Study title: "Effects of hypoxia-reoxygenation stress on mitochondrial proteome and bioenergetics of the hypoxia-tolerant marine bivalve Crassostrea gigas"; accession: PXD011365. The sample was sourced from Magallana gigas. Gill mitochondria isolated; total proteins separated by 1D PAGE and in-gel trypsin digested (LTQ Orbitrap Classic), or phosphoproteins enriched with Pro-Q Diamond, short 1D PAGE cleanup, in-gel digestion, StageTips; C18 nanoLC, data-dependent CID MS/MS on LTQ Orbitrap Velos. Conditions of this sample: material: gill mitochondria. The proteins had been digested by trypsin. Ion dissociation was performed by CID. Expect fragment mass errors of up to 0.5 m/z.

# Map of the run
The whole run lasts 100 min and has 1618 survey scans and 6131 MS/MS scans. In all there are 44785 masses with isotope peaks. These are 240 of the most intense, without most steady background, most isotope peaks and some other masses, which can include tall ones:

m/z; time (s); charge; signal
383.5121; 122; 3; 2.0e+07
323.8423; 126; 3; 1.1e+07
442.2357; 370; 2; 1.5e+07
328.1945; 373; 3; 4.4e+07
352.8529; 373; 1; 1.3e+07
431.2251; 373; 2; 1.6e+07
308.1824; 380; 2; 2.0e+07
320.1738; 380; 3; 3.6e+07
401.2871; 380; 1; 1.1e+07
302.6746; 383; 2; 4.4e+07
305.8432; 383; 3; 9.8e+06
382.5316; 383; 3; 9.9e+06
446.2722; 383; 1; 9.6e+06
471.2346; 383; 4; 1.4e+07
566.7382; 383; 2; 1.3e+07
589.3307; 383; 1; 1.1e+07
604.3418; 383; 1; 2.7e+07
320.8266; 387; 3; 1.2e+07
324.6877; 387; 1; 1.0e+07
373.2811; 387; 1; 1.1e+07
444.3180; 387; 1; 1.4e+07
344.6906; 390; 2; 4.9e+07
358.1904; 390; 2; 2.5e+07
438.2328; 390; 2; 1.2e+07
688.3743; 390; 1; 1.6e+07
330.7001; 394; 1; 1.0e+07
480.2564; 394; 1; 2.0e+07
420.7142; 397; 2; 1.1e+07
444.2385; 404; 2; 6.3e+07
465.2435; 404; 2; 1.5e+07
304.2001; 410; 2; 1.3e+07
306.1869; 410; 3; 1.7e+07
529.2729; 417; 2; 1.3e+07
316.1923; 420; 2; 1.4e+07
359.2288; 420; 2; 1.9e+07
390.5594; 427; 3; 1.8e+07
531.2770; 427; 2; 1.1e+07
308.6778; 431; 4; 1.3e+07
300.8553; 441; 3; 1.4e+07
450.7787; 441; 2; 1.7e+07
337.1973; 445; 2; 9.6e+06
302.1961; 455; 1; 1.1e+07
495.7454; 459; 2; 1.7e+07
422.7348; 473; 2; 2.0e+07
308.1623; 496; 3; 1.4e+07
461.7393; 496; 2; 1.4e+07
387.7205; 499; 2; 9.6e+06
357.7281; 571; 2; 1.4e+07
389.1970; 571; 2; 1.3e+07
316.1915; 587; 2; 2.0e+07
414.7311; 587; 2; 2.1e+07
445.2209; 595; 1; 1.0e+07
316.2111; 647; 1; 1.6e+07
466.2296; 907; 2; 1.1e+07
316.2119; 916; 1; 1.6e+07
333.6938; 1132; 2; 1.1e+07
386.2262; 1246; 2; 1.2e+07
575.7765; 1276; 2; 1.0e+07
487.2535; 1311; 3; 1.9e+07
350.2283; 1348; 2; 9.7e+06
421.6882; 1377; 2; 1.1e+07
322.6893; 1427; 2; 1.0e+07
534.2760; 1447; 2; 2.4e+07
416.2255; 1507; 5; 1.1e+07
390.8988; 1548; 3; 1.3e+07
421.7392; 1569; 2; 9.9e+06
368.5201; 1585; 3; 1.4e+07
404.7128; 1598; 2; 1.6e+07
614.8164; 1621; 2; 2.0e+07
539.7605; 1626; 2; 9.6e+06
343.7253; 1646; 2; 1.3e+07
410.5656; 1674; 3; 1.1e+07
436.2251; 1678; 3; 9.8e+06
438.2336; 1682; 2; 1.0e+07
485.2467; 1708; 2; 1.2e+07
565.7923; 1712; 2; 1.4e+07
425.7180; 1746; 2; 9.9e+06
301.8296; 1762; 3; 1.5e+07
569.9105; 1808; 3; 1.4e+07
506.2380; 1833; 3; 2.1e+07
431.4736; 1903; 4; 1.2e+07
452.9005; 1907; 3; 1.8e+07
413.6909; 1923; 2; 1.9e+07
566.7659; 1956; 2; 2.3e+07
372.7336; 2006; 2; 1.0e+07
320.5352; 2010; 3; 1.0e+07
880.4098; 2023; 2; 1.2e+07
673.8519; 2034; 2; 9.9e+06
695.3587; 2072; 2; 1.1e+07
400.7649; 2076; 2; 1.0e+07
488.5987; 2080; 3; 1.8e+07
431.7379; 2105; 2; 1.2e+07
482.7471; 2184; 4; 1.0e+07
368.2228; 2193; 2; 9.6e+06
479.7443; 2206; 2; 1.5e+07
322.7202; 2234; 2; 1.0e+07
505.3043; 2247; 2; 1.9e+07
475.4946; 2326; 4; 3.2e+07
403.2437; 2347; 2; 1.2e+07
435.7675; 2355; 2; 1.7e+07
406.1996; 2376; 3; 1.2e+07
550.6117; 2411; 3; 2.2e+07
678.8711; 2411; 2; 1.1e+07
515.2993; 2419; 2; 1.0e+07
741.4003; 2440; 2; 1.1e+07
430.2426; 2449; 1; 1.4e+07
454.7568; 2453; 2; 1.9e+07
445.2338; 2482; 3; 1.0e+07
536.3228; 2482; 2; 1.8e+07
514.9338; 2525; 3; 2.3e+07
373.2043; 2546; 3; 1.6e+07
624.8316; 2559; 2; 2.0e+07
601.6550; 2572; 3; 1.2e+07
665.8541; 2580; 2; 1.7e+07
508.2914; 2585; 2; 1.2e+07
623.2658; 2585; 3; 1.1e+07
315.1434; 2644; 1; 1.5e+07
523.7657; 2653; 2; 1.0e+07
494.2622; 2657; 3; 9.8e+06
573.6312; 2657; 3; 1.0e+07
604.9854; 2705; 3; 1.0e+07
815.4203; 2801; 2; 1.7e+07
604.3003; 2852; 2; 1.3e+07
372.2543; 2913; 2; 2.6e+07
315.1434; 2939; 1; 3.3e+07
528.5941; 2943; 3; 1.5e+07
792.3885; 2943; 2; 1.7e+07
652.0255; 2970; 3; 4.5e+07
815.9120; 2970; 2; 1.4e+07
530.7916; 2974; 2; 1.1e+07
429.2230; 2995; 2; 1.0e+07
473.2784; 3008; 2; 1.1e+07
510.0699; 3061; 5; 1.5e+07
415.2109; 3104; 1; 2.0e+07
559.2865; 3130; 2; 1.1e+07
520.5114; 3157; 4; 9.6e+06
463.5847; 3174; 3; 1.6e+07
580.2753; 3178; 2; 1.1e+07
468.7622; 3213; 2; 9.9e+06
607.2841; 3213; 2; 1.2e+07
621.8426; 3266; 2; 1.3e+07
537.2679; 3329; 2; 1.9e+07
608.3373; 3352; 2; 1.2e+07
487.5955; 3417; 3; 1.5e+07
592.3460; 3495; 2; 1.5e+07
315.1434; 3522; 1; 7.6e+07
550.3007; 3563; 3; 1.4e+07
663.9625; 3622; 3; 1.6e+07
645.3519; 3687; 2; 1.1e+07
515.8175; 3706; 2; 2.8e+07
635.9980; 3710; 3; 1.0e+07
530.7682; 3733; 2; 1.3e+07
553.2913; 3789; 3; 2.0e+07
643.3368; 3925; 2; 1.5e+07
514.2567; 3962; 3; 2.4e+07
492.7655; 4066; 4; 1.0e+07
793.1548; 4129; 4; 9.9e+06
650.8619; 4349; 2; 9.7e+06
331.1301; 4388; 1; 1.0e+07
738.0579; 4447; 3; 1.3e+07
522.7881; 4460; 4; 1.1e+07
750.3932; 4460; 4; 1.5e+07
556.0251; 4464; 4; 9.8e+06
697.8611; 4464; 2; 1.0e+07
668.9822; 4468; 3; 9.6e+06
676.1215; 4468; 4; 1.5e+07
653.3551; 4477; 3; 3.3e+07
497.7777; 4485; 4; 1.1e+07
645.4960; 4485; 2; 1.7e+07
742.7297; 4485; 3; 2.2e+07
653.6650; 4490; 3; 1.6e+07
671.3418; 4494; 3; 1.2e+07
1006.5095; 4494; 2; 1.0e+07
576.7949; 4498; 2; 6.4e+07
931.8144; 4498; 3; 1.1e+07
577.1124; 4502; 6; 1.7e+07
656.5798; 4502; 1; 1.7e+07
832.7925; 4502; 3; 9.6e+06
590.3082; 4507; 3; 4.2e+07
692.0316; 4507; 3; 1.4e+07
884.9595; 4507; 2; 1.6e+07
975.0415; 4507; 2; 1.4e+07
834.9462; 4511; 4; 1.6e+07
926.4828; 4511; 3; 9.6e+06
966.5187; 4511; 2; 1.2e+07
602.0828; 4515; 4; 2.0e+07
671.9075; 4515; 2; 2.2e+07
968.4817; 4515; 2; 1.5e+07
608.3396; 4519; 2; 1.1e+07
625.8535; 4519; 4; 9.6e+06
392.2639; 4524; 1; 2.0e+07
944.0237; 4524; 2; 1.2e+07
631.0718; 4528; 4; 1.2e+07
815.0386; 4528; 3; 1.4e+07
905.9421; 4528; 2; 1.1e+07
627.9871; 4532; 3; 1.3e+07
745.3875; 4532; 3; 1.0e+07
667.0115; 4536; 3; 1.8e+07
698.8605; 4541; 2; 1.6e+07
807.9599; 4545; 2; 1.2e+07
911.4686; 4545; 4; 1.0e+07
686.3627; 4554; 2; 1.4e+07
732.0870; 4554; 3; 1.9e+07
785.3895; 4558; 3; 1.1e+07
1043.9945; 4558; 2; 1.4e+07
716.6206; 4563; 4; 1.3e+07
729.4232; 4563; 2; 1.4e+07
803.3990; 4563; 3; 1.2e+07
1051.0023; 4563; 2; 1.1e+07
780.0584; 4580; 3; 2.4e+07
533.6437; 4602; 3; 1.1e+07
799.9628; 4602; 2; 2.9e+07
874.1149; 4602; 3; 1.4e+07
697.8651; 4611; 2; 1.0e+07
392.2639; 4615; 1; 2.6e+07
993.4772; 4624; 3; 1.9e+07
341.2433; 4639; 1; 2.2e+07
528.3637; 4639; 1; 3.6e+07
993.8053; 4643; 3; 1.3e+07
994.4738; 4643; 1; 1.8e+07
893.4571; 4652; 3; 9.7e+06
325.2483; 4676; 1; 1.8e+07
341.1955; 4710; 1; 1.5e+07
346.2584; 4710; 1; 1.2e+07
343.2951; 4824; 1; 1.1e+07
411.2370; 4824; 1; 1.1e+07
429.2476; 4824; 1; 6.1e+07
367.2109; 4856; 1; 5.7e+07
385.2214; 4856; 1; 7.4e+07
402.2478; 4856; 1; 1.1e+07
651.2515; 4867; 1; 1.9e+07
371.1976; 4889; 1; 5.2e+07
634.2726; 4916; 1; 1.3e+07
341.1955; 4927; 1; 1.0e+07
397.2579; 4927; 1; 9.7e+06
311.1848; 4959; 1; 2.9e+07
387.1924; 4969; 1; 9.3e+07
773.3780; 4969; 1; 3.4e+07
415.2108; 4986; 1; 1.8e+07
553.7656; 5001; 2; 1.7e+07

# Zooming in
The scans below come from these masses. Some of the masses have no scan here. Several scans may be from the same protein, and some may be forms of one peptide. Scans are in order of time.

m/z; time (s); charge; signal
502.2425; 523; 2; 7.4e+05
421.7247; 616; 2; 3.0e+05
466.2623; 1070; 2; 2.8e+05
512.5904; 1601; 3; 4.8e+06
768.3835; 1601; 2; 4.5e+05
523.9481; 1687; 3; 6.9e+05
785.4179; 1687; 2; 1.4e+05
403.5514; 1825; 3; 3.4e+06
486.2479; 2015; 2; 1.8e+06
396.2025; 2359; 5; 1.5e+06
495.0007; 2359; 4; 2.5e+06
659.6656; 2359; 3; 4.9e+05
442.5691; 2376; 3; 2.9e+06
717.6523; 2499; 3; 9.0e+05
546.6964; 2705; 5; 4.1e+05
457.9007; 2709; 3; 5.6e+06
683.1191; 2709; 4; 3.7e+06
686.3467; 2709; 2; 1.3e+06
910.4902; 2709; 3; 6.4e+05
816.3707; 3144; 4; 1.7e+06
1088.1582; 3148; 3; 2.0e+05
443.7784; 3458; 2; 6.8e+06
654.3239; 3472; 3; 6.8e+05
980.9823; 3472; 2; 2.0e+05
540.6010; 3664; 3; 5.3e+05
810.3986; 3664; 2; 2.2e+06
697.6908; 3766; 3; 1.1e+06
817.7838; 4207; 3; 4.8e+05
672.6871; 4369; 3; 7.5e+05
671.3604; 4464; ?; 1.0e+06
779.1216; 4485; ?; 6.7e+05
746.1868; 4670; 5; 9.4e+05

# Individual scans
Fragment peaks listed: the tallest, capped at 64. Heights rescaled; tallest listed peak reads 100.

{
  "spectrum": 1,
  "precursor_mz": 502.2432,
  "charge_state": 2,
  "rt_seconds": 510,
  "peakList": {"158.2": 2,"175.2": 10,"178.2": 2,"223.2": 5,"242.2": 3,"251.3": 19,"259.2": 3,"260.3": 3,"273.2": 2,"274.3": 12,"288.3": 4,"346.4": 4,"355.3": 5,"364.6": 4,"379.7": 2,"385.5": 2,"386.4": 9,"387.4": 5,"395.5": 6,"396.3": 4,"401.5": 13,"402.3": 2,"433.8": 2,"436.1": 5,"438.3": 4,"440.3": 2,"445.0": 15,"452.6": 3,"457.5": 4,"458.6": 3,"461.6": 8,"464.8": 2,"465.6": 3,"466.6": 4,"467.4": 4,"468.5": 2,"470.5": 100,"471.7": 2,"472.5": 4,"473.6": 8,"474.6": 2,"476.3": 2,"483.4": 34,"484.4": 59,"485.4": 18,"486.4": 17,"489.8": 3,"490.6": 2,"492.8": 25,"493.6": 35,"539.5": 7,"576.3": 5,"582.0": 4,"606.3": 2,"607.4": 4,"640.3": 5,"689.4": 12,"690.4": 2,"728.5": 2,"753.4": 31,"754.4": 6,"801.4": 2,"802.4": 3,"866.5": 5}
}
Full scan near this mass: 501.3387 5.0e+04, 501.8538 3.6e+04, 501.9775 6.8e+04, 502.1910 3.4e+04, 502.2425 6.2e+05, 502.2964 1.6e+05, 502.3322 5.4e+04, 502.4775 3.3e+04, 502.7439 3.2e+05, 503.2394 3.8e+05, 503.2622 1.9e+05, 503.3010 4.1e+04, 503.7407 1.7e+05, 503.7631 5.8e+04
Peak labels: y1 +R = 175.2; y5 = 640.3; y6 +L = 753.4; y7 +L = 866.5; y7++ = 433.8; b2 +HL = 251.3; y1-NH3 = 158.2; b5-H2O = 607.4; a2 = 223.2; a7 = 801.4; precursor-H2O++ = 493.6
Peptide: HLLM[Oxidation]NM[Oxidation]GR
Match probability: 0.99
Alternatives: none
Protein: 2-oxoglutarate dehydrogenase, mitochondrial (A0A8W8HLX2, Magallana gigas)

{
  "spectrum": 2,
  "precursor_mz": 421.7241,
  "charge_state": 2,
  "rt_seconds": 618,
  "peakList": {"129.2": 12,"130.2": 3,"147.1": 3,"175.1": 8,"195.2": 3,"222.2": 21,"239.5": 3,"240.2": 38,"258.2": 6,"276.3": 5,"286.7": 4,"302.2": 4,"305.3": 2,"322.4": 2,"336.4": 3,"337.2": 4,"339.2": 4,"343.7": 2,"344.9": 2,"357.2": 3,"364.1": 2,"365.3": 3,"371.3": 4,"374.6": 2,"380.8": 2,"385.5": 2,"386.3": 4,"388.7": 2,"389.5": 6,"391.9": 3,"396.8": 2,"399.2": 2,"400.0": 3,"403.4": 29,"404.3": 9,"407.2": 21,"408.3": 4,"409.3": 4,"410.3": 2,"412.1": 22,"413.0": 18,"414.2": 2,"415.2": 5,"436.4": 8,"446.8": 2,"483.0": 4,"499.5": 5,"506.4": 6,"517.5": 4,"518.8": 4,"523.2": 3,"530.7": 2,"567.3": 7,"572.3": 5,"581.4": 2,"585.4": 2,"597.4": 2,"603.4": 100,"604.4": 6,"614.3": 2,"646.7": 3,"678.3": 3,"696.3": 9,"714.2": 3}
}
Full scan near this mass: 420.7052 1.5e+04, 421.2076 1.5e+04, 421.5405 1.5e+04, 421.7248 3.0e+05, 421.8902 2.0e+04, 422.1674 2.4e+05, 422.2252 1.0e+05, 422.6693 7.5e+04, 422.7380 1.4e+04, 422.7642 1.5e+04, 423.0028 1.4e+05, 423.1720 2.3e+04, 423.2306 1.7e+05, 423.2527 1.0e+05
Peak labels: y1 +K = 147.1; y2 +E = 276.3; y3 +M = 407.2; y4 +V = 506.4; y5 +P = 603.4; b2 +[Gln->pyro-Glu]-QK = 240.2; b3 +P = 337.2; b4 +V = 436.4; b5 +M = 567.3; b6 +E = 696.3; y1-H2O = 129.2; y2-H2O = 258.2; y5-H2O = 585.4; b2-H2O = 222.2; b6-H2O = 678.3; y5 13C = 604.4
Peptide: [Gln->pyro-Glu]-QKPVMEK
Match probability: 0.85
Alternatives: another sequence or form [0.15]
Protein: 2-oxoglutarate dehydrogenase, mitochondrial (A0A8W8HLX2, Magallana gigas)

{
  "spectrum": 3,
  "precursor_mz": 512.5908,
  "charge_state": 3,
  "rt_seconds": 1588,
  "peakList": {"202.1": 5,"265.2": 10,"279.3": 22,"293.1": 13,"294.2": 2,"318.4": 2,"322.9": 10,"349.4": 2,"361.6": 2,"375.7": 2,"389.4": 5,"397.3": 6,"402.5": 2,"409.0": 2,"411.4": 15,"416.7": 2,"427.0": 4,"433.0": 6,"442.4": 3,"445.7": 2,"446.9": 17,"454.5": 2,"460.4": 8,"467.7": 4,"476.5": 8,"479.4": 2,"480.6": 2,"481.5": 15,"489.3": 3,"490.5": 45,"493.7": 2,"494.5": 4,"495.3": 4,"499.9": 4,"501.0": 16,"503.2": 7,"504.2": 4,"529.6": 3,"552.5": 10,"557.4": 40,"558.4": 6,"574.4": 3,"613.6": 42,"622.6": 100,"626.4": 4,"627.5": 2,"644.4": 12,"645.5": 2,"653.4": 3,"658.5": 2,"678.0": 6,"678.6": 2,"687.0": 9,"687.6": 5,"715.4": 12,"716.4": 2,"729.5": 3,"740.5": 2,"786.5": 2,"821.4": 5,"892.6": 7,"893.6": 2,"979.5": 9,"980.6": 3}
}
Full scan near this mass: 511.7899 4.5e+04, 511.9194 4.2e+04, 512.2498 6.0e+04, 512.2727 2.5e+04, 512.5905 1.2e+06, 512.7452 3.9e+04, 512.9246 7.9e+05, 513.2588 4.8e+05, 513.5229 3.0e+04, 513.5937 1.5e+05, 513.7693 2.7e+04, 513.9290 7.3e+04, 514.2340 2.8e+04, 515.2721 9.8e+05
Peak labels: y5 = 460.4; y6 +P = 557.4; y6++ = 279.3; y7 +S = 644.4; y7++ = 322.9; y8 +A = 715.4; y9 +A = 786.5; y13++ = 622.6; y14++ +E = 687.0; b2 +YE = 293.1; b5 +GRF = 653.4; b6++ +P = 375.7; b7 +A = 821.4; b7++ = 411.4; b8 +A = 892.6; b8++ = 446.9; b9 +S = 979.5; b9++ = 490.5; b11++ +PA = 574.4; y7-H2O = 626.4; y13-H2O++ = 613.6; b4-NH3 = 489.3; b9-H2O++ = 481.5; a2 = 265.2; y6 13C = 558.4; y7 13C = 645.5; y8 13C = 716.4; b8 13C = 893.6; b9 13C = 980.6
Peptide: YEGRFPAASPAAGNK
Match probability: 0.99
Alternatives: none
Protein: a variant or close relative of 2-oxoglutarate dehydrogenase, mitochondrial (A0A8W8HLX2, Magallana gigas)

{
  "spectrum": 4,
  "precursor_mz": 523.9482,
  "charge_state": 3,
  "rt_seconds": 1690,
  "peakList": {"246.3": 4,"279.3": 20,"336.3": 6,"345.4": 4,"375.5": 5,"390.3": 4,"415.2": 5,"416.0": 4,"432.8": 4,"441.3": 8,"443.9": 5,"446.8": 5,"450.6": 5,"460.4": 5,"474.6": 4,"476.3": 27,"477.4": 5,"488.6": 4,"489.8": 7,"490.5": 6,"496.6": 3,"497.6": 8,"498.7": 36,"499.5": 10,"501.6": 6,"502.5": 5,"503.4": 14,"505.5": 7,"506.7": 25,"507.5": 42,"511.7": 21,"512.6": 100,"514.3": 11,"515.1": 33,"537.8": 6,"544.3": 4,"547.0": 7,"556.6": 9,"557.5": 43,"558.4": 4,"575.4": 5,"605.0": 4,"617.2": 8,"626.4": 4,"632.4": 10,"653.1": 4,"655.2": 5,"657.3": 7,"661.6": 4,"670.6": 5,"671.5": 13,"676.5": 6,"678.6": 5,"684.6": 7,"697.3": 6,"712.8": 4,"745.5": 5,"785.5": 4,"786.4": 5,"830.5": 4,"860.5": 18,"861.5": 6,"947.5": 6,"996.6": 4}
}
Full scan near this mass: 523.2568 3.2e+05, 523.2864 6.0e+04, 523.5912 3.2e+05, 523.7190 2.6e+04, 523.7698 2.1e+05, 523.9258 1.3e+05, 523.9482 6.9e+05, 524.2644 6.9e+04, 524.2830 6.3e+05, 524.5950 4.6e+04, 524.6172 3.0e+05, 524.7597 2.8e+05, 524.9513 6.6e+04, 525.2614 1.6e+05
Peak labels: y3 +LGR = 345.4; y4 +D = 460.4; y5 +P = 557.5; y6 +N = 671.5; y8++ +TN = 443.9; b6 = 684.6; b9++ +TNN = 507.5; b8-H2O++ = 441.3; y5 13C = 558.4
Peptide: KLNSLQTNNPDLGR
Match probability: 0.98
Alternatives: none
Protein: a variant or close relative of Heat shock protein 75 kDa, mitochondrial (A0A8W8L9I4, Magallana gigas)

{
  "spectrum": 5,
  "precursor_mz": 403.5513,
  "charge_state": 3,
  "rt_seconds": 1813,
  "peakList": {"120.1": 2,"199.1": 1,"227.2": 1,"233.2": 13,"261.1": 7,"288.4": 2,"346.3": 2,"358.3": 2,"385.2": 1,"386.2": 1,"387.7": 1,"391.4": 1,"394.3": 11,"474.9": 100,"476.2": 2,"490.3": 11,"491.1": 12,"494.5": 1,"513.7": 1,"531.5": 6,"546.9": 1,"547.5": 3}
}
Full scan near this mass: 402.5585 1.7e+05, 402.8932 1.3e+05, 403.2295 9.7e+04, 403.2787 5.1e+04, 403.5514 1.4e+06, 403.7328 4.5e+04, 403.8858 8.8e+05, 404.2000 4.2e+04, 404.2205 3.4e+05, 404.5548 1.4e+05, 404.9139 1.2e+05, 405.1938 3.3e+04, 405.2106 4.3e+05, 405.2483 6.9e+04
Peak labels: y8++ = 474.9; b2 +FI = 261.1; a2 = 233.2
Peptide: FIGNVYDKPR
Match probability: 0.60
Alternatives: another sequence or form [0.40]
Protein: Heat shock protein 75 kDa, mitochondrial (A0A8W8L9I4, Magallana gigas), if the peptide is right

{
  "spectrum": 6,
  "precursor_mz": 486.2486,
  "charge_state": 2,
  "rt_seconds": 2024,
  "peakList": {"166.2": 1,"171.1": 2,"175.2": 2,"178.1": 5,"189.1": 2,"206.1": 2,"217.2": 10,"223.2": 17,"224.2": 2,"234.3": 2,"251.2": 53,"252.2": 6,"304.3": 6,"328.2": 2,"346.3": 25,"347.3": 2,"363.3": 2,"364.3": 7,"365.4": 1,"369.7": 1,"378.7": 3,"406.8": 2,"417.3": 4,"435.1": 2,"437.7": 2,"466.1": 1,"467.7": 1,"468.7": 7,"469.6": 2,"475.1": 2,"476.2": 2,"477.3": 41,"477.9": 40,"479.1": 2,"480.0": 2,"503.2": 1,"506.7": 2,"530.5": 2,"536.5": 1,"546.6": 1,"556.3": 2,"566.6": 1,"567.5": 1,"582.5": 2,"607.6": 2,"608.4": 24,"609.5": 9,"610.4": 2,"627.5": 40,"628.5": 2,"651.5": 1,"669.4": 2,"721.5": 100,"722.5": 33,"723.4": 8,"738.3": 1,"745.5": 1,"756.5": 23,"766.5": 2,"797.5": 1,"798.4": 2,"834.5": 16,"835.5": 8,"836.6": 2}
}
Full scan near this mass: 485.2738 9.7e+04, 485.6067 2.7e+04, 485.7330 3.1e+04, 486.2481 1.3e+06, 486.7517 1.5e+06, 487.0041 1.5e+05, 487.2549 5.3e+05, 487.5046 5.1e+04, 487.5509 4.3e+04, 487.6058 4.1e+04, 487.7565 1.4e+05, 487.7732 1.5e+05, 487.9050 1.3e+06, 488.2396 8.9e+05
Compared with scan 1, this peptide measures about 31.99 Da lighter. Recurring here: that scan's b2 and y1. Moved by the same mass: that scan's y5 to 608.4, y6 to 721.5, y7 to 834.5.
Peak labels: y1 +R = 175.2; y5 = 608.4; y6 +L = 721.5; y7 +L = 834.5; b2 +HL = 251.2; b3 +L = 364.3; a2 = 223.2; y3-NH3 or b3-H2O = 346.3; b3 13C = 365.4; y6 13C = 722.5; y7 13C = 835.5
Peptide: HLLMNMGR
Match probability: 0.99
Alternatives: none
Protein: 2-oxoglutarate dehydrogenase, mitochondrial (A0A8W8HLX2, Magallana gigas)

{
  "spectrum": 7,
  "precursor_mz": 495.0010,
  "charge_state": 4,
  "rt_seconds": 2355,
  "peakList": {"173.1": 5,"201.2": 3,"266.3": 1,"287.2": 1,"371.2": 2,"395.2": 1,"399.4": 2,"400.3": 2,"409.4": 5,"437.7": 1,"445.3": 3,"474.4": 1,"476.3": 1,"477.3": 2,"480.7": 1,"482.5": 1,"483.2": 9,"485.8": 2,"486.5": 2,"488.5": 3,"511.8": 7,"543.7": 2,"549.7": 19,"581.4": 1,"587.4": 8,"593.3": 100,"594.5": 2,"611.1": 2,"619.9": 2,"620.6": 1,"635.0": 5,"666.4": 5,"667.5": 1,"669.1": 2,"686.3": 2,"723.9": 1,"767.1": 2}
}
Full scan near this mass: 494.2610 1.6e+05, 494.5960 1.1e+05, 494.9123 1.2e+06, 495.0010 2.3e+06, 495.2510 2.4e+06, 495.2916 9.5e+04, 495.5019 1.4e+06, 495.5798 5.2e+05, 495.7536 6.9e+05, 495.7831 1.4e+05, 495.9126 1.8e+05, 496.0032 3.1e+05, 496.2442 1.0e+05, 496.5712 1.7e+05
Peak labels: y13+++ = 511.8; y14+++ +L = 549.7; b2 +SL = 201.2; b4 +ML = 445.3; b12++ = 666.4; b13+++ +D = 483.2; y3-H2O = 400.3; a2 = 173.1; y15-H2O+++ or y15-NH3+++ = 587.4; y15+++ or b11-H2O++ = 593.3
Peptide: SLMLSSHNFGEKDLDRK
Match probability: 0.99
Alternatives: none
Protein: 2-oxoglutarate dehydrogenase, mitochondrial (A0A8W8HLX2, Magallana gigas)

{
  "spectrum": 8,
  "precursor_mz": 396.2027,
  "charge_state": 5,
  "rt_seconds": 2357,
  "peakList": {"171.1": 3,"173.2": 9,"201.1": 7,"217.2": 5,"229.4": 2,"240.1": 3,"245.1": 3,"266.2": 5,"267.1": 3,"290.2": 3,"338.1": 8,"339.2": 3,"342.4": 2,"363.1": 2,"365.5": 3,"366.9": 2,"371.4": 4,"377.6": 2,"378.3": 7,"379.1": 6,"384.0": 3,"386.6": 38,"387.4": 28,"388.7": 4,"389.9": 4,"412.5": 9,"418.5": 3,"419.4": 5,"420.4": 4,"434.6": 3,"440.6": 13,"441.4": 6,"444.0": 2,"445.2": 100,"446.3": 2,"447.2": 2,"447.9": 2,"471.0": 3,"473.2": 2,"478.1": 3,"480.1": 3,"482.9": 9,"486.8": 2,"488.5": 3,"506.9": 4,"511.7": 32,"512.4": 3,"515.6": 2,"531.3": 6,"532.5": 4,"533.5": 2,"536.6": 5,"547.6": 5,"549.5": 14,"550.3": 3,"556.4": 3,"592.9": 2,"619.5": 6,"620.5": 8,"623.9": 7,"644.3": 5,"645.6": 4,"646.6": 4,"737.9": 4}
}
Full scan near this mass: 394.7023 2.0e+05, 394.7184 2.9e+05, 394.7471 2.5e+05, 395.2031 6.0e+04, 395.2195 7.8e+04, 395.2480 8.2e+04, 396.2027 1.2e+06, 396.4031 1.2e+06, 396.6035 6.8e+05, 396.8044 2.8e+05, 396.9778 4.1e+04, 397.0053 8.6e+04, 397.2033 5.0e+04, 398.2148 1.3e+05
Same neutral mass as scan 7, at another charge and at about the same time. Recurring here: scan 7's b2, b4, y13+++ and y14+++.
Peak labels: y4 = 531.3; y13+++ = 511.7; y14+++ +L = 549.5; b2 +SL = 201.1; b4 +ML = 445.2; a2 = 173.2; y12+++ or b13+++ = 482.9; b4 13C = 446.3
Peptide: SLMLSSHNFGEKDLDRK
Match probability: 0.95
Alternatives: none
Protein: 2-oxoglutarate dehydrogenase, mitochondrial (A0A8W8HLX2, Magallana gigas)

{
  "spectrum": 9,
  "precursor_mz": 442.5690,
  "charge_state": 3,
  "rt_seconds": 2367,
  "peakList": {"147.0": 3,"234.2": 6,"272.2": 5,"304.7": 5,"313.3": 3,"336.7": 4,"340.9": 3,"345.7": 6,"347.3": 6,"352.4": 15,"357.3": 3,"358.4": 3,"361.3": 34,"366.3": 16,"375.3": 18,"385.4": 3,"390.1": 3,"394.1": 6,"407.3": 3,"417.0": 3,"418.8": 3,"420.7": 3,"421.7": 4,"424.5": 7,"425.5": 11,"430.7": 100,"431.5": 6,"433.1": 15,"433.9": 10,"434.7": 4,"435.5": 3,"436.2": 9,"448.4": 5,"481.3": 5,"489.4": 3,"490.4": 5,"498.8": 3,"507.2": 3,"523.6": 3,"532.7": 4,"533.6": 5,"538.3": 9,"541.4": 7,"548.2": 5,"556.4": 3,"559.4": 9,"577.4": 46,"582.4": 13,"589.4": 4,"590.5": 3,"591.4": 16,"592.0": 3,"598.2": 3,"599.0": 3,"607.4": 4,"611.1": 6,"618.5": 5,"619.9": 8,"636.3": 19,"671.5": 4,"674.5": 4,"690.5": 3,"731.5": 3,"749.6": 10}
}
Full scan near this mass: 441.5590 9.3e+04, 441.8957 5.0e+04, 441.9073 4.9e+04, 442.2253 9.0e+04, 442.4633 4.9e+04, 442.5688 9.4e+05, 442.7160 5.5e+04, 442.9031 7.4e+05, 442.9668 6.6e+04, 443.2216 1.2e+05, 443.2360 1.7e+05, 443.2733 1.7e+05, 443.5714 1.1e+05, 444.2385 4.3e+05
Peak labels: y2 +SK = 234.2; y3 +I = 347.3; y4 +T = 448.4; y5 +E = 577.4; y6 +L = 690.5; y10++ = 591.4; y11++ +G = 619.9; b6 = 636.3; b7++ +L = 375.3; y5-H2O = 559.4; b8-H2O++ = 430.7
Peptide: SGSKEFLETISK
Match probability: 0.99
Alternatives: none
Protein: Heat shock protein 75 kDa, mitochondrial (A0A8W8L9I4, Magallana gigas)

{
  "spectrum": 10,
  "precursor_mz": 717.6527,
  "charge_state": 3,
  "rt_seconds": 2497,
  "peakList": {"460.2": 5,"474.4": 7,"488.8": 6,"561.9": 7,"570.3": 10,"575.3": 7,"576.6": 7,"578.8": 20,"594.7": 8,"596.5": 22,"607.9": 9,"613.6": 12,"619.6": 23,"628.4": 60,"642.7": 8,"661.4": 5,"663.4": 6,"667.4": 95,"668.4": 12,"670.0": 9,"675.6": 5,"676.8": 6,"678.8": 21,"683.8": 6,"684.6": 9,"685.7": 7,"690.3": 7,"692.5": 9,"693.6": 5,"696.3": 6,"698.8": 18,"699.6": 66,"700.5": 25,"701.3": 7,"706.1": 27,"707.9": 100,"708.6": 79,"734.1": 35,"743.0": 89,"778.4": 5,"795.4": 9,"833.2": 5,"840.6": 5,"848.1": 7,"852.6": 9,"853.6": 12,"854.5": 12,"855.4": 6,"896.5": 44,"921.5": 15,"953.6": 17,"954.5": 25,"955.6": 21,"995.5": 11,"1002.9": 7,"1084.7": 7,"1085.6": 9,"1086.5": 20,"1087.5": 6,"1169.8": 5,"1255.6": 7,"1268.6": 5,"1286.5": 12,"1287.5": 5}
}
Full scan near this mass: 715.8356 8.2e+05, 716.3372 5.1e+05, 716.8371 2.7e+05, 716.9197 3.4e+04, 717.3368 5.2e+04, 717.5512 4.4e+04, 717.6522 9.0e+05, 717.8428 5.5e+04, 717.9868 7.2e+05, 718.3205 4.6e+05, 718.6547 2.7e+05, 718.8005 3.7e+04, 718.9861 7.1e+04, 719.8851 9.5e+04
Peak labels: y4 = 570.3; y6 +QP = 795.4; y8 +VT = 995.5; b10++ = 578.8; b11 +V = 1255.6; b12++ +T = 678.8; b15++ +QPI = 848.1; y6-NH3 = 778.4; b12-H2O++ = 670.0; b11-H2O++ or y10-H2O++ = 619.6; y10++ or b11++ = 628.4; y5 or b6 = 667.4; b13-H2O++ or y12-H2O++ = 734.1; y12++ or b13++ = 743.0; y7 or b8 = 896.5; y15++ or b16++ = 921.5
Peptide: N[Deamidated]GHNENDNPYVTQPIM[Oxidation]YK
Match probability: 0.70
Alternatives: NGHNENDN[Deamidated]PYVTQPIM[Oxidation]YK [0.10]; NGHNEN[Deamidated]DNPYVTQPIM[Oxidation]YK [0.05]; NGHN[Deamidated]ENDNPYVTQPIM[Oxidation]YK [0.05]
Protein: 2-oxoglutarate dehydrogenase, mitochondrial (A0A8W8HLX2, Magallana gigas)

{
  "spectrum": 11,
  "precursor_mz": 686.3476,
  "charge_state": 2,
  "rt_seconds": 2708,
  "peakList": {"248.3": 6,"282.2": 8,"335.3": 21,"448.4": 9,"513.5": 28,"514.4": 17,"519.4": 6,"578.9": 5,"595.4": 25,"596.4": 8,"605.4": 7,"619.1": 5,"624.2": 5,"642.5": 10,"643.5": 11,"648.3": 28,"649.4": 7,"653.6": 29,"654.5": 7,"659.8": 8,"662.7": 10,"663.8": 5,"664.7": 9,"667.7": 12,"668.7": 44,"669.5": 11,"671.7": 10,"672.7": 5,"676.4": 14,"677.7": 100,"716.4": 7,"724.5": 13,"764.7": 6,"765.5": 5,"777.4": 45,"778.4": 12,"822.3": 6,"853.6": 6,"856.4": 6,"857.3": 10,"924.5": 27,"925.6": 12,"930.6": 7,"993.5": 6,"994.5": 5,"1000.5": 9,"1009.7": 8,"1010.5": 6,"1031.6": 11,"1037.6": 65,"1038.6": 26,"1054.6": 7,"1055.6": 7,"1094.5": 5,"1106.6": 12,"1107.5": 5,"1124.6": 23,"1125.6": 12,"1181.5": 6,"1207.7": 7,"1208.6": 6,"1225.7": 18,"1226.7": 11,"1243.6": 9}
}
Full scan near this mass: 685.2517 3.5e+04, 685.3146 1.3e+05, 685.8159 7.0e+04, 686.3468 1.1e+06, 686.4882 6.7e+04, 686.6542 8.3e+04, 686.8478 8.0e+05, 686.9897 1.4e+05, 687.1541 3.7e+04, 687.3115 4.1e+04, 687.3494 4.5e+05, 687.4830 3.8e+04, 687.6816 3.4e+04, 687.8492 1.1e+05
Peak labels: y2 +TK = 248.3; y3 +S = 335.3; y4 +L = 448.4; y5 +F = 595.4; y6 +E = 724.5; y7 +E = 853.6; y8 +F = 1000.5; y9++ +R = 578.9; b5 = 648.3; b6 +E = 777.4; b7 +F = 924.5; b8 +L = 1037.6; b9 +S = 1124.6; b10 +T = 1225.7; b9-H2O = 1106.6; b10-H2O = 1207.7; a8 = 1009.7; precursor-H2O++ = 677.7; y5 13C = 596.4; b5 13C = 649.4; b6 13C = 778.4; b7 13C = 925.6; b8 13C = 1038.6; b9 13C = 1125.6; b10 13C = 1226.7
Peptide: SQRFEEFLSTK
Match probability: 0.99
Alternatives: none
Protein: 2-oxoglutarate dehydrogenase, mitochondrial (A0A8W8HLX2, Magallana gigas)

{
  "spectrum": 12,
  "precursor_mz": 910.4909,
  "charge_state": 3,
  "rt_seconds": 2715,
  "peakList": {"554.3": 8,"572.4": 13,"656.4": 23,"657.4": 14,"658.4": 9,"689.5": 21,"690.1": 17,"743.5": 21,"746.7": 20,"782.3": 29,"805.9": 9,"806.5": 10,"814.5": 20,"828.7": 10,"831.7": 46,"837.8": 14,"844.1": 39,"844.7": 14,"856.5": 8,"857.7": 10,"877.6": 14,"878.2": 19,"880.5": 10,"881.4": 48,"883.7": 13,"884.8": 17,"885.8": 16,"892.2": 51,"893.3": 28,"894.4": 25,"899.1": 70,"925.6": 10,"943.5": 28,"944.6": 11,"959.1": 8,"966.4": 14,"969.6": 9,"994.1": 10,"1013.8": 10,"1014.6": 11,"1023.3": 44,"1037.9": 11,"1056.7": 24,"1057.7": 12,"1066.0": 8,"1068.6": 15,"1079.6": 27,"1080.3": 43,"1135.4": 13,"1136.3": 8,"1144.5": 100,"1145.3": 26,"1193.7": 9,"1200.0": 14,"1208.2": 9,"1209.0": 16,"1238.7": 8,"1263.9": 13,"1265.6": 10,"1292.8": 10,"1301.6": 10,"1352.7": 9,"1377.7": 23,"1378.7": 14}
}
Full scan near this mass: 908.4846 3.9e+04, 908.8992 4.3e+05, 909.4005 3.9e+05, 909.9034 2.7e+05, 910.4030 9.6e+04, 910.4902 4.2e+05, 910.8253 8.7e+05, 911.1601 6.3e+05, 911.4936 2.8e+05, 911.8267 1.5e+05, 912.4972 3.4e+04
Peak labels: y7 = 656.4; y8 +S = 743.5; y9 +A = 814.5; y10 +E = 943.5; y11 +L = 1056.7; y12 +H = 1193.7; y14 +PS = 1377.7; y14++ = 689.5; y15++ +N = 746.7; y17++ +VA = 831.7; y18++ +V = 881.4; y20++ +VA = 966.4; y21++ +N = 1023.3; y22++ +I = 1079.6; y23++ +E = 1144.5; y24++ +K = 1208.2; y25+++ +N = 844.1; b5 = 572.4; b9 = 969.6; b10 +V = 1068.6; b13 +VAN = 1352.7; b19++ = 994.1; b20++ +S = 1037.9; b25++ = 1263.9; b5-H2O = 554.3; y10 13C = 944.6; y11 13C = 1057.7; y14 13C = 1378.7
Peptide: VTNKEINVAVVANPSHLEASGPVAQGK
Match probability: 0.99
Alternatives: none
Protein: 2-oxoglutarate dehydrogenase, mitochondrial (A0A8W8HLX2, Magallana gigas)

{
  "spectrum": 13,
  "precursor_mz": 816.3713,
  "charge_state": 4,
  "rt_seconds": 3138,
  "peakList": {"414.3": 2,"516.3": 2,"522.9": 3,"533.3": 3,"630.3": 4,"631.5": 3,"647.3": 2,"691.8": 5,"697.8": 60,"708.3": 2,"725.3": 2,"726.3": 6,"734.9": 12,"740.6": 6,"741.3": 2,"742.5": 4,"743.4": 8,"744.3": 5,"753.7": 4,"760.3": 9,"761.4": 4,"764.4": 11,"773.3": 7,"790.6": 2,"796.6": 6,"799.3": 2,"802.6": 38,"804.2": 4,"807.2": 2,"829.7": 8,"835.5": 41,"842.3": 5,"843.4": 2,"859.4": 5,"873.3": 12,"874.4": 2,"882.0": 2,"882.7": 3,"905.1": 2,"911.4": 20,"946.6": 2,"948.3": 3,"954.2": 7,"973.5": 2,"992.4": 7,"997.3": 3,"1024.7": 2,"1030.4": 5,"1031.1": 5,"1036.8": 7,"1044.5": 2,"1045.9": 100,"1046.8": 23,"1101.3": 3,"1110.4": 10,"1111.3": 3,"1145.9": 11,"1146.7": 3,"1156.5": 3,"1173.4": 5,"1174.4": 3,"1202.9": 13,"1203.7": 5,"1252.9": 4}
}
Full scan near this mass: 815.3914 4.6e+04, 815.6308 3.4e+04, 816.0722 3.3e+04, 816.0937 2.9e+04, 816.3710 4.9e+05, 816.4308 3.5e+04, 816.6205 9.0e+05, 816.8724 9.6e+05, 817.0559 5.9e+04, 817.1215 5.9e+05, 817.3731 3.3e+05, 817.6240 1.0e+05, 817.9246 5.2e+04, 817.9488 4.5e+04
Peak labels: y14++ = 882.0; y15++ +E = 946.6; y17++ +PT = 1045.9; y17+++ = 697.8; y18++ +E = 1110.4; y19++ +A = 1145.9; y19+++ = 764.4; y20++ +N = 1202.9; y21+++ +V = 835.5; b5 = 533.3; b6 +N = 647.3; b7 +I = 760.3; b8 +V = 859.4; b9 +N = 973.5; b10 +A = 1044.5; b11 +E = 1173.4; b8-NH3 = 842.3; b11-NH3 = 1156.5; b8-NH3 13C = 843.4; b11 13C = 1174.4
Peptide: SSDNENIVNAEPTEQEEDYHSIIKDTER
Match probability: 0.99
Alternatives: none
Protein: Heat shock protein 75 kDa, mitochondrial (A0A8W8L9I4, Magallana gigas)

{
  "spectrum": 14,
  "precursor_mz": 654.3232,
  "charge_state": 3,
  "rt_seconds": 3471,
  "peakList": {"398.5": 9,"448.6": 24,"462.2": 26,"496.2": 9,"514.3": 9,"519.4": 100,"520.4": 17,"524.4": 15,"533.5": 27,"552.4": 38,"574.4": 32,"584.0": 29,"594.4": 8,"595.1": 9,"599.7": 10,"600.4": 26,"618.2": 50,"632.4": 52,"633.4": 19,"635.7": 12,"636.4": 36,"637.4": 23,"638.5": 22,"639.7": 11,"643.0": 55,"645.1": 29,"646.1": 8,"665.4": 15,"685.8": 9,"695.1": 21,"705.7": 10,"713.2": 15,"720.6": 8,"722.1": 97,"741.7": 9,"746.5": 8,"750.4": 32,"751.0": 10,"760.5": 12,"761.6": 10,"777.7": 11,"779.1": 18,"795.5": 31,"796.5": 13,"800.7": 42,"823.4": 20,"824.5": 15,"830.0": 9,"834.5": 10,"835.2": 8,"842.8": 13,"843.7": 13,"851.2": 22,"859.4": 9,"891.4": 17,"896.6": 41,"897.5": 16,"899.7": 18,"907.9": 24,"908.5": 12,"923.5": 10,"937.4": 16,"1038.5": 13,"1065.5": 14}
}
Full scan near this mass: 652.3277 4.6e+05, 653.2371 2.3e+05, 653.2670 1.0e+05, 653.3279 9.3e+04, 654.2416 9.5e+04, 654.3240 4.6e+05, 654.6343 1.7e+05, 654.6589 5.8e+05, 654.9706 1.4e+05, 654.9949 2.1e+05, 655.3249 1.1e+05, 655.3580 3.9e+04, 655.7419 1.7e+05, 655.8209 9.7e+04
Peak labels: y4 = 462.2; y5 +G = 519.4; y6 +I = 632.4; y7 +Y = 795.5; y8 +T = 896.6; b4 = 552.4; b9 = 1065.5; b10++ +T = 584.0; b11++ +Y = 665.4; b12++ +I = 722.1; b13++ +G = 750.4; b14++ +G = 779.1; b6-H2O = 746.5; b15-H2O++ or y15-H2O++ = 834.5; y15++ or b15++ = 843.7; y5 13C = 520.4; y6 13C = 633.4; y7 13C = 796.5; y8 13C = 897.5
Peptide: KFYLPDDSVTYIGGEEK
Match probability: 0.99
Alternatives: none
Protein: 2-oxoglutarate dehydrogenase, mitochondrial (A0A8W8HLX2, Magallana gigas)

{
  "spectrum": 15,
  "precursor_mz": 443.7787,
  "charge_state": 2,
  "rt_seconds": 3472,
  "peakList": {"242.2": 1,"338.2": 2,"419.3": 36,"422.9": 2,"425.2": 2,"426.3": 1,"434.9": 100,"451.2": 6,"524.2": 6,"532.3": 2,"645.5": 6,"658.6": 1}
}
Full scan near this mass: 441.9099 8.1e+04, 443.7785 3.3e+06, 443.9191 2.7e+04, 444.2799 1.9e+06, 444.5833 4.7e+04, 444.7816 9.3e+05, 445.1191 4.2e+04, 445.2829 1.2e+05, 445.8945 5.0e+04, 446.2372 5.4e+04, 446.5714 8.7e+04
Peak labels: y3 +PFR = 419.3; y5 +LL = 645.5; b3-NH3 = 338.2; b4-NH3 = 451.2; precursor-H2O++ = 434.9
Peptide: QILLPFR
Match probability: 0.80
Alternatives: another sequence or form [0.20]
Protein: 2-oxoglutarate dehydrogenase, mitochondrial (A0A8W8HLX2, Magallana gigas), if the peptide is right

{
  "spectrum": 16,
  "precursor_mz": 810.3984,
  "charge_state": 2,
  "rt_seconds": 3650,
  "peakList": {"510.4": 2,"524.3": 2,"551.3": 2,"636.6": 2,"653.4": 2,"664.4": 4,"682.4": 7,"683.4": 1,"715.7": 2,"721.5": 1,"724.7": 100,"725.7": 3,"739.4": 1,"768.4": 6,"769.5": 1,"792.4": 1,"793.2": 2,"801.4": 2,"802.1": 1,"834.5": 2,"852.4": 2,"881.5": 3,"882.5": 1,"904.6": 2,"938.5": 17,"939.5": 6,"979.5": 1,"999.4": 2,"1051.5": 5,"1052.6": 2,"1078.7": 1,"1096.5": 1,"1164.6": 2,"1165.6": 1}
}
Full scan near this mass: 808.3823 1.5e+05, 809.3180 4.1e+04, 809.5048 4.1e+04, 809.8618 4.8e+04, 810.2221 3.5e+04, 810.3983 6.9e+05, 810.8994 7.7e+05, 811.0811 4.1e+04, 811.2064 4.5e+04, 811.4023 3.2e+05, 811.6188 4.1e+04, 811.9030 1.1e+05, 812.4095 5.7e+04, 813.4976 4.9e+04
Peak labels: y4 = 524.3; y5 +E = 653.4; y6 +D = 768.4; y7 +L = 881.5; y8 +G = 938.5; y9 +I = 1051.5; y10 +L = 1164.6; y13++ +PGE = 724.7; b7 = 682.4; b8 +G = 739.4; b7-H2O = 664.4; precursor-H2O++ = 801.4; b7 13C = 683.4; y6 13C = 769.5; y7 13C = 882.5; y8 13C = 939.5; y9 13C = 1052.6; y10 13C = 1165.6
Peptide: TAPGELIGLDEYADR
Match probability: 0.99
Alternatives: none
Protein: a variant or close relative of Heat shock protein 75 kDa, mitochondrial (A0A8W8L9I4, Magallana gigas)

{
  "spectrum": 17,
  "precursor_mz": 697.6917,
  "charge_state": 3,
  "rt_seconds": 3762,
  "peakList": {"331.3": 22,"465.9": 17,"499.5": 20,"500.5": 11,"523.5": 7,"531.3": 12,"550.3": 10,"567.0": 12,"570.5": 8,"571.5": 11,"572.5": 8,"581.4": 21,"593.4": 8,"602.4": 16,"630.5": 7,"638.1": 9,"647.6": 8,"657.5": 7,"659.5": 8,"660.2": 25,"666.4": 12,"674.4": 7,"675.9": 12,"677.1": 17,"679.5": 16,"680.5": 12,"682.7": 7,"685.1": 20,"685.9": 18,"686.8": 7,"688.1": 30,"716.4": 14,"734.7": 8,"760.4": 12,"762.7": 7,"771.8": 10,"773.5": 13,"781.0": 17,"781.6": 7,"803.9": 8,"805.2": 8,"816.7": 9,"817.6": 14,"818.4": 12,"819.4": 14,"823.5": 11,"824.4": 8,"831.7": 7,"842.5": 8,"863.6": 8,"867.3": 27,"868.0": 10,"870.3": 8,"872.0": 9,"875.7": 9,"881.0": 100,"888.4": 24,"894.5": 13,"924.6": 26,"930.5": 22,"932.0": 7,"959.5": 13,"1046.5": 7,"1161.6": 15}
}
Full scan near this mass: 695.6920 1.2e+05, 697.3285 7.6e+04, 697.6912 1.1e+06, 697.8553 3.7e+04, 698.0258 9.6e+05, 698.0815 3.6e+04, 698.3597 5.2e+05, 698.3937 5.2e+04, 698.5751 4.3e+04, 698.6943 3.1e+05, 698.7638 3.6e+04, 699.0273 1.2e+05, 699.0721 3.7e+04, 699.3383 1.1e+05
Peak labels: y3 +SPK = 331.3; y5 +AE = 531.3; y7 +LE = 773.5; y8 +D = 888.4; y9 +A = 959.5; y10 +S = 1046.5; y11 +N[Deamidated] = 1161.6; y11++ = 581.4; y12++ +I = 638.1; y13++ +G = 666.4; b5 = 550.3; b6 +P = 647.6; b7 +L = 760.4; b8 +G = 817.6; b9 +I = 930.5; b9++ = 465.9; b10++ +N[Deamidated] = 523.5; b11++ +S = 567.0; b12++ +A = 602.4; b14++ +DL = 716.4; b15++ +E = 781.0; b16++ +A = 816.7; b17++ +E = 881.0; b18++ +S = 924.6; y8-H2O = 870.3; y13-H2O++ = 657.5; y15-H2O++ = 762.7; b12-H2O++ = 593.4; y15++ or b15-H2O++ = 771.8
Peptide: IAHLDPLGIN[Deamidated]SADLEAESPK
Match probability: 0.98
Alternatives: none
Protein: 2-oxoglutarate dehydrogenase, mitochondrial (A0A8W8HLX2, Magallana gigas)

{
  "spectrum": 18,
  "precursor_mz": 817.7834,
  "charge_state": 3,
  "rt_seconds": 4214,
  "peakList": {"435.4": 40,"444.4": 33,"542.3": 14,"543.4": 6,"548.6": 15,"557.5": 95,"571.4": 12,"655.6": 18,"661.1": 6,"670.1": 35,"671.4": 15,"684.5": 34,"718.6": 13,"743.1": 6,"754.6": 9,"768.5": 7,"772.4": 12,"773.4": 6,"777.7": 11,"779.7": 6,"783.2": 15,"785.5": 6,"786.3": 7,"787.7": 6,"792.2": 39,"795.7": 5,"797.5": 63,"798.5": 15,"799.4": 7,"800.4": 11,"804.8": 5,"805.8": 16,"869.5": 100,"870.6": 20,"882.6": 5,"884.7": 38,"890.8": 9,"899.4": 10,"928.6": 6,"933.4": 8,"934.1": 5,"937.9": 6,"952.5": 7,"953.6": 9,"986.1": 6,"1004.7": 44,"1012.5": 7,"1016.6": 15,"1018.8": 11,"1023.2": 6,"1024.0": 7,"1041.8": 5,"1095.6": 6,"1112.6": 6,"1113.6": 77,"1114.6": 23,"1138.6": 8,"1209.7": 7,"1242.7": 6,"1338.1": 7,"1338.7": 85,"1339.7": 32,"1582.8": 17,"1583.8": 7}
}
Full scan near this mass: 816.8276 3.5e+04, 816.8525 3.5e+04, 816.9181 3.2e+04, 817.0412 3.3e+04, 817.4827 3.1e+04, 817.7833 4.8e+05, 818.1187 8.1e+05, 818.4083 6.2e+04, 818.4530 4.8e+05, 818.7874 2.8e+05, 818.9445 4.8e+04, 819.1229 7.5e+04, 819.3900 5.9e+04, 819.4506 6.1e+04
Peak labels: y4 = 444.4; y7 +GAV = 671.4; y8 +T = 772.4; y9 +P = 869.5; y9++ = 435.4; y10 +F = 1016.6; y11 +P = 1113.6; y11++ = 557.5; y12 +E = 1242.7; y17++ = 884.7; y18++ +V = 934.1; b6 = 684.5; b7 +L = 797.5; b10 +PED = 1138.6; b11 +A = 1209.7; b12 +E = 1338.7; b12++ = 670.1; b13++ +P = 718.6; b14 +F = 1582.8; b14++ = 792.2; b16++ +PT = 890.8; b19++ +GAV = 1004.7; y11-H2O = 1095.6; y11-H2O++ = 548.6; b14-H2O++ or b14-NH3++ = 783.2; y8 13C = 773.4; b7 13C = 798.5; y9 13C = 870.6; y11 13C = 1114.6; b12 13C = 1339.7; b14 13C = 1583.8
Peptide: IKITEVLPEDAEPFPTGAVPSLK
Match probability: 0.99
Alternatives: none
Protein: Lon protease homolog, mitochondrial (A0A8W8I0J4, Magallana gigas)

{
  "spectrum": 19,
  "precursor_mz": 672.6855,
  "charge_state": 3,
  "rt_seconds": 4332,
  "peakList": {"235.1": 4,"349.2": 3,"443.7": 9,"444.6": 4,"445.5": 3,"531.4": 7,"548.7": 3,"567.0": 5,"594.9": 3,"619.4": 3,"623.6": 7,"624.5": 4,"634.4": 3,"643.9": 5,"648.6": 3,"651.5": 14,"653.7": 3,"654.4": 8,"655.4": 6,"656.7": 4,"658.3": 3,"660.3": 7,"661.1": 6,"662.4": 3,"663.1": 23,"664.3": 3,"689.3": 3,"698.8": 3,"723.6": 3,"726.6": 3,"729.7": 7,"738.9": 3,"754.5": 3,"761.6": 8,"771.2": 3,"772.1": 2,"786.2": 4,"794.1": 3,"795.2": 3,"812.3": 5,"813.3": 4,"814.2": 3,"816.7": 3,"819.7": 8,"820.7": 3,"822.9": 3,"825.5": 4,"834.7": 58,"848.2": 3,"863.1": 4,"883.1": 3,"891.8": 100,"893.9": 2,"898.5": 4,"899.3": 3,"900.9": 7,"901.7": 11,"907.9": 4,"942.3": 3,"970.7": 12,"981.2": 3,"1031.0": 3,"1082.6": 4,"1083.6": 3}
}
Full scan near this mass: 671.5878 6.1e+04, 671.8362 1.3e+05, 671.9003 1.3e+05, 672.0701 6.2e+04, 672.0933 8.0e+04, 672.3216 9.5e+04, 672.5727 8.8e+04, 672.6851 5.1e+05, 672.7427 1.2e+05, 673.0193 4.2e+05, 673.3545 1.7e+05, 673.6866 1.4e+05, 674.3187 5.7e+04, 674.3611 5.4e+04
Peak labels: y10++ = 567.0; y15++ = 834.7; y16++ +N = 891.8; b2 +SM[Oxidation] = 235.1; b3 +N = 349.2; b6 +PLV = 658.3; b12-H2O++ = 663.1
Peptide: SM[Oxidation]NPLVLIDEVDKIGSNR
Match probability: 0.99
Alternatives: none
Protein: Lon protease homolog, mitochondrial (A0A8W8I0J4, Magallana gigas)

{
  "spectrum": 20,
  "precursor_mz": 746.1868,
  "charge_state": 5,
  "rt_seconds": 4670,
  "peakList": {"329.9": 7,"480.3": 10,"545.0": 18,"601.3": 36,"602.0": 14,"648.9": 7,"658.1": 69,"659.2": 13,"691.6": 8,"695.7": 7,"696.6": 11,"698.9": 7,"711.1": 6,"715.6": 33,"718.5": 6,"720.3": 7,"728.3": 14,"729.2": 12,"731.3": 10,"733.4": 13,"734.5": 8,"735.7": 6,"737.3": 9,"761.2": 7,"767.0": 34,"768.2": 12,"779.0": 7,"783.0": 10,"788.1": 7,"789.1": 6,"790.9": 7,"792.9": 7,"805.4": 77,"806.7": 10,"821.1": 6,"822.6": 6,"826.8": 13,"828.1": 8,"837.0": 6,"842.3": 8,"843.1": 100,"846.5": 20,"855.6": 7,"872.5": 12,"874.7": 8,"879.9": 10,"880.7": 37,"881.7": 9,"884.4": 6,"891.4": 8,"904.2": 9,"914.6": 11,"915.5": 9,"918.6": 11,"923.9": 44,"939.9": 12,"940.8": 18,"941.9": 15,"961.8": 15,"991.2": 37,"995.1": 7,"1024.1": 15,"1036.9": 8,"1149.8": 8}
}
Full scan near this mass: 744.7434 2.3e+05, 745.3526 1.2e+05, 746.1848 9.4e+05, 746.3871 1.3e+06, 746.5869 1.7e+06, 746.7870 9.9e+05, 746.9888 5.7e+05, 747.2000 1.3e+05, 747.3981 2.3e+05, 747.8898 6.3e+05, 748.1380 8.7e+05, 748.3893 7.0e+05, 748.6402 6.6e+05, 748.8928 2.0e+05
Peak labels: y6++ = 329.9; y8 +DV = 872.5; y18++ = 1036.9; y18+++ = 691.6; y20++ +PE = 1149.8; y20+++ = 767.0; y21+++ +D = 805.4; y22+++ +L = 843.1; y23+++ +L = 880.7; y24+++ +E = 923.9; b8 = 733.4; b9 +L = 846.5; b10++ +L = 480.3; b11++ +E = 545.0; b12++ +L = 601.3; b14++ +LD = 715.6; b27+++ = 991.2; b28+++ +V = 1024.1; b13++ or y6 = 658.1
Peptide: LHGDPAAALLELLDPEQNANFLDHFLDVPIDVSK
Match probability: 0.99
Alternatives: none
Protein: Lon protease homolog, mitochondrial (A0A8W8I0J4, Magallana gigas)

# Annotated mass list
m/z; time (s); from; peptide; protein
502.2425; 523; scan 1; HLLM[Oxidation]NM[Oxidation]GR; 2-oxoglutarate dehydrogenase, mitochondrial (A0A8W8HLX2)
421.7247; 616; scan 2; [Gln->pyro-Glu]-QKPVMEK; 2-oxoglutarate dehydrogenase, mitochondrial (A0A8W8HLX2)
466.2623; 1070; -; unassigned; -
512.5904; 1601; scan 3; YEGRFPAASPAAGNK; a variant or close relative of 2-oxoglutarate dehydrogenase, mitochondrial (A0A8W8HLX2)
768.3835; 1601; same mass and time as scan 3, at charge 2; YEGRFPAASPAAGNK; a variant or close relative of 2-oxoglutarate dehydrogenase, mitochondrial (A0A8W8HLX2)
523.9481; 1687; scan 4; KLNSLQTNNPDLGR; a variant or close relative of Heat shock protein 75 kDa, mitochondrial (A0A8W8L9I4)
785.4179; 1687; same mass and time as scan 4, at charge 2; KLNSLQTNNPDLGR; a variant or close relative of Heat shock protein 75 kDa, mitochondrial (A0A8W8L9I4)
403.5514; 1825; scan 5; FIGNVYDKPR (uncertain); Heat shock protein 75 kDa, mitochondrial (A0A8W8L9I4), if the peptide is right
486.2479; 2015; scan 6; HLLMNMGR; 2-oxoglutarate dehydrogenase, mitochondrial (A0A8W8HLX2)
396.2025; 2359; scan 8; SLMLSSHNFGEKDLDRK; 2-oxoglutarate dehydrogenase, mitochondrial (A0A8W8HLX2)
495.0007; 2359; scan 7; SLMLSSHNFGEKDLDRK; 2-oxoglutarate dehydrogenase, mitochondrial (A0A8W8HLX2)
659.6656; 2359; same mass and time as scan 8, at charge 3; SLMLSSHNFGEKDLDRK; 2-oxoglutarate dehydrogenase, mitochondrial (A0A8W8HLX2)
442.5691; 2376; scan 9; SGSKEFLETISK; Heat shock protein 75 kDa, mitochondrial (A0A8W8L9I4)
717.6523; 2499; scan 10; N[Deamidated]GHNENDNPYVTQPIM[Oxidation]YK (site uncertain); 2-oxoglutarate dehydrogenase, mitochondrial (A0A8W8HLX2)
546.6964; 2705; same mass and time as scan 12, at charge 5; VTNKEINVAVVANPSHLEASGPVAQGK; 2-oxoglutarate dehydrogenase, mitochondrial (A0A8W8HLX2)
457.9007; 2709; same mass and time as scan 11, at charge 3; SQRFEEFLSTK; 2-oxoglutarate dehydrogenase, mitochondrial (A0A8W8HLX2)
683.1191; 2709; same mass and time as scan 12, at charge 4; VTNKEINVAVVANPSHLEASGPVAQGK; 2-oxoglutarate dehydrogenase, mitochondrial (A0A8W8HLX2)
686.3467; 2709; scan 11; SQRFEEFLSTK; 2-oxoglutarate dehydrogenase, mitochondrial (A0A8W8HLX2)
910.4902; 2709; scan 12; VTNKEINVAVVANPSHLEASGPVAQGK; 2-oxoglutarate dehydrogenase, mitochondrial (A0A8W8HLX2)
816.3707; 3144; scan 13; SSDNENIVNAEPTEQEEDYHSIIKDTER; Heat shock protein 75 kDa, mitochondrial (A0A8W8L9I4)
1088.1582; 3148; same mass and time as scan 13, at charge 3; SSDNENIVNAEPTEQEEDYHSIIKDTER; Heat shock protein 75 kDa, mitochondrial (A0A8W8L9I4)
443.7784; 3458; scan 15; QILLPFR (uncertain); 2-oxoglutarate dehydrogenase, mitochondrial (A0A8W8HLX2), if the peptide is right
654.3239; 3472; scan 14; KFYLPDDSVTYIGGEEK; 2-oxoglutarate dehydrogenase, mitochondrial (A0A8W8HLX2)
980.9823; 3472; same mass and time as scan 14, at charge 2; KFYLPDDSVTYIGGEEK; 2-oxoglutarate dehydrogenase, mitochondrial (A0A8W8HLX2)
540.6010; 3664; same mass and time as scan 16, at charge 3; TAPGELIGLDEYADR; a variant or close relative of Heat shock protein 75 kDa, mitochondrial (A0A8W8L9I4)
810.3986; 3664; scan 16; TAPGELIGLDEYADR; a variant or close relative of Heat shock protein 75 kDa, mitochondrial (A0A8W8L9I4)
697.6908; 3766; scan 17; IAHLDPLGIN[Deamidated]SADLEAESPK; 2-oxoglutarate dehydrogenase, mitochondrial (A0A8W8HLX2)
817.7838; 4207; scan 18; IKITEVLPEDAEPFPTGAVPSLK; Lon protease homolog, mitochondrial (A0A8W8I0J4)
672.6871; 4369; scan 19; SM[Oxidation]NPLVLIDEVDKIGSNR; Lon protease homolog, mitochondrial (A0A8W8I0J4)
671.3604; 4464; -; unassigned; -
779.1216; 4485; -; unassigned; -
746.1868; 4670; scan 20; LHGDPAAALLELLDPEQNANFLDHFLDVPIDVSK; Lon protease homolog, mitochondrial (A0A8W8I0J4)

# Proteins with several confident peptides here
- Scans 1, 2, 3, 6, 7, 8, 10, 11, 12, 14 and 17: 9 peptides of 2-oxoglutarate dehydrogenase, mitochondrial (A0A8W8HLX2, Magallana gigas) or of its close relatives. Scan 15 may belong here too.
- Scans 4, 9, 13 and 16: 4 peptides of Heat shock protein 75 kDa, mitochondrial (A0A8W8L9I4, Magallana gigas) or of its close relatives. Scan 5 may belong here too.
- Scans 18, 19 and 20: 3 peptides of Lon protease homolog, mitochondrial (A0A8W8I0J4, Magallana gigas). These scans cover residues 235-257 and 635-686 of its 1007 residues.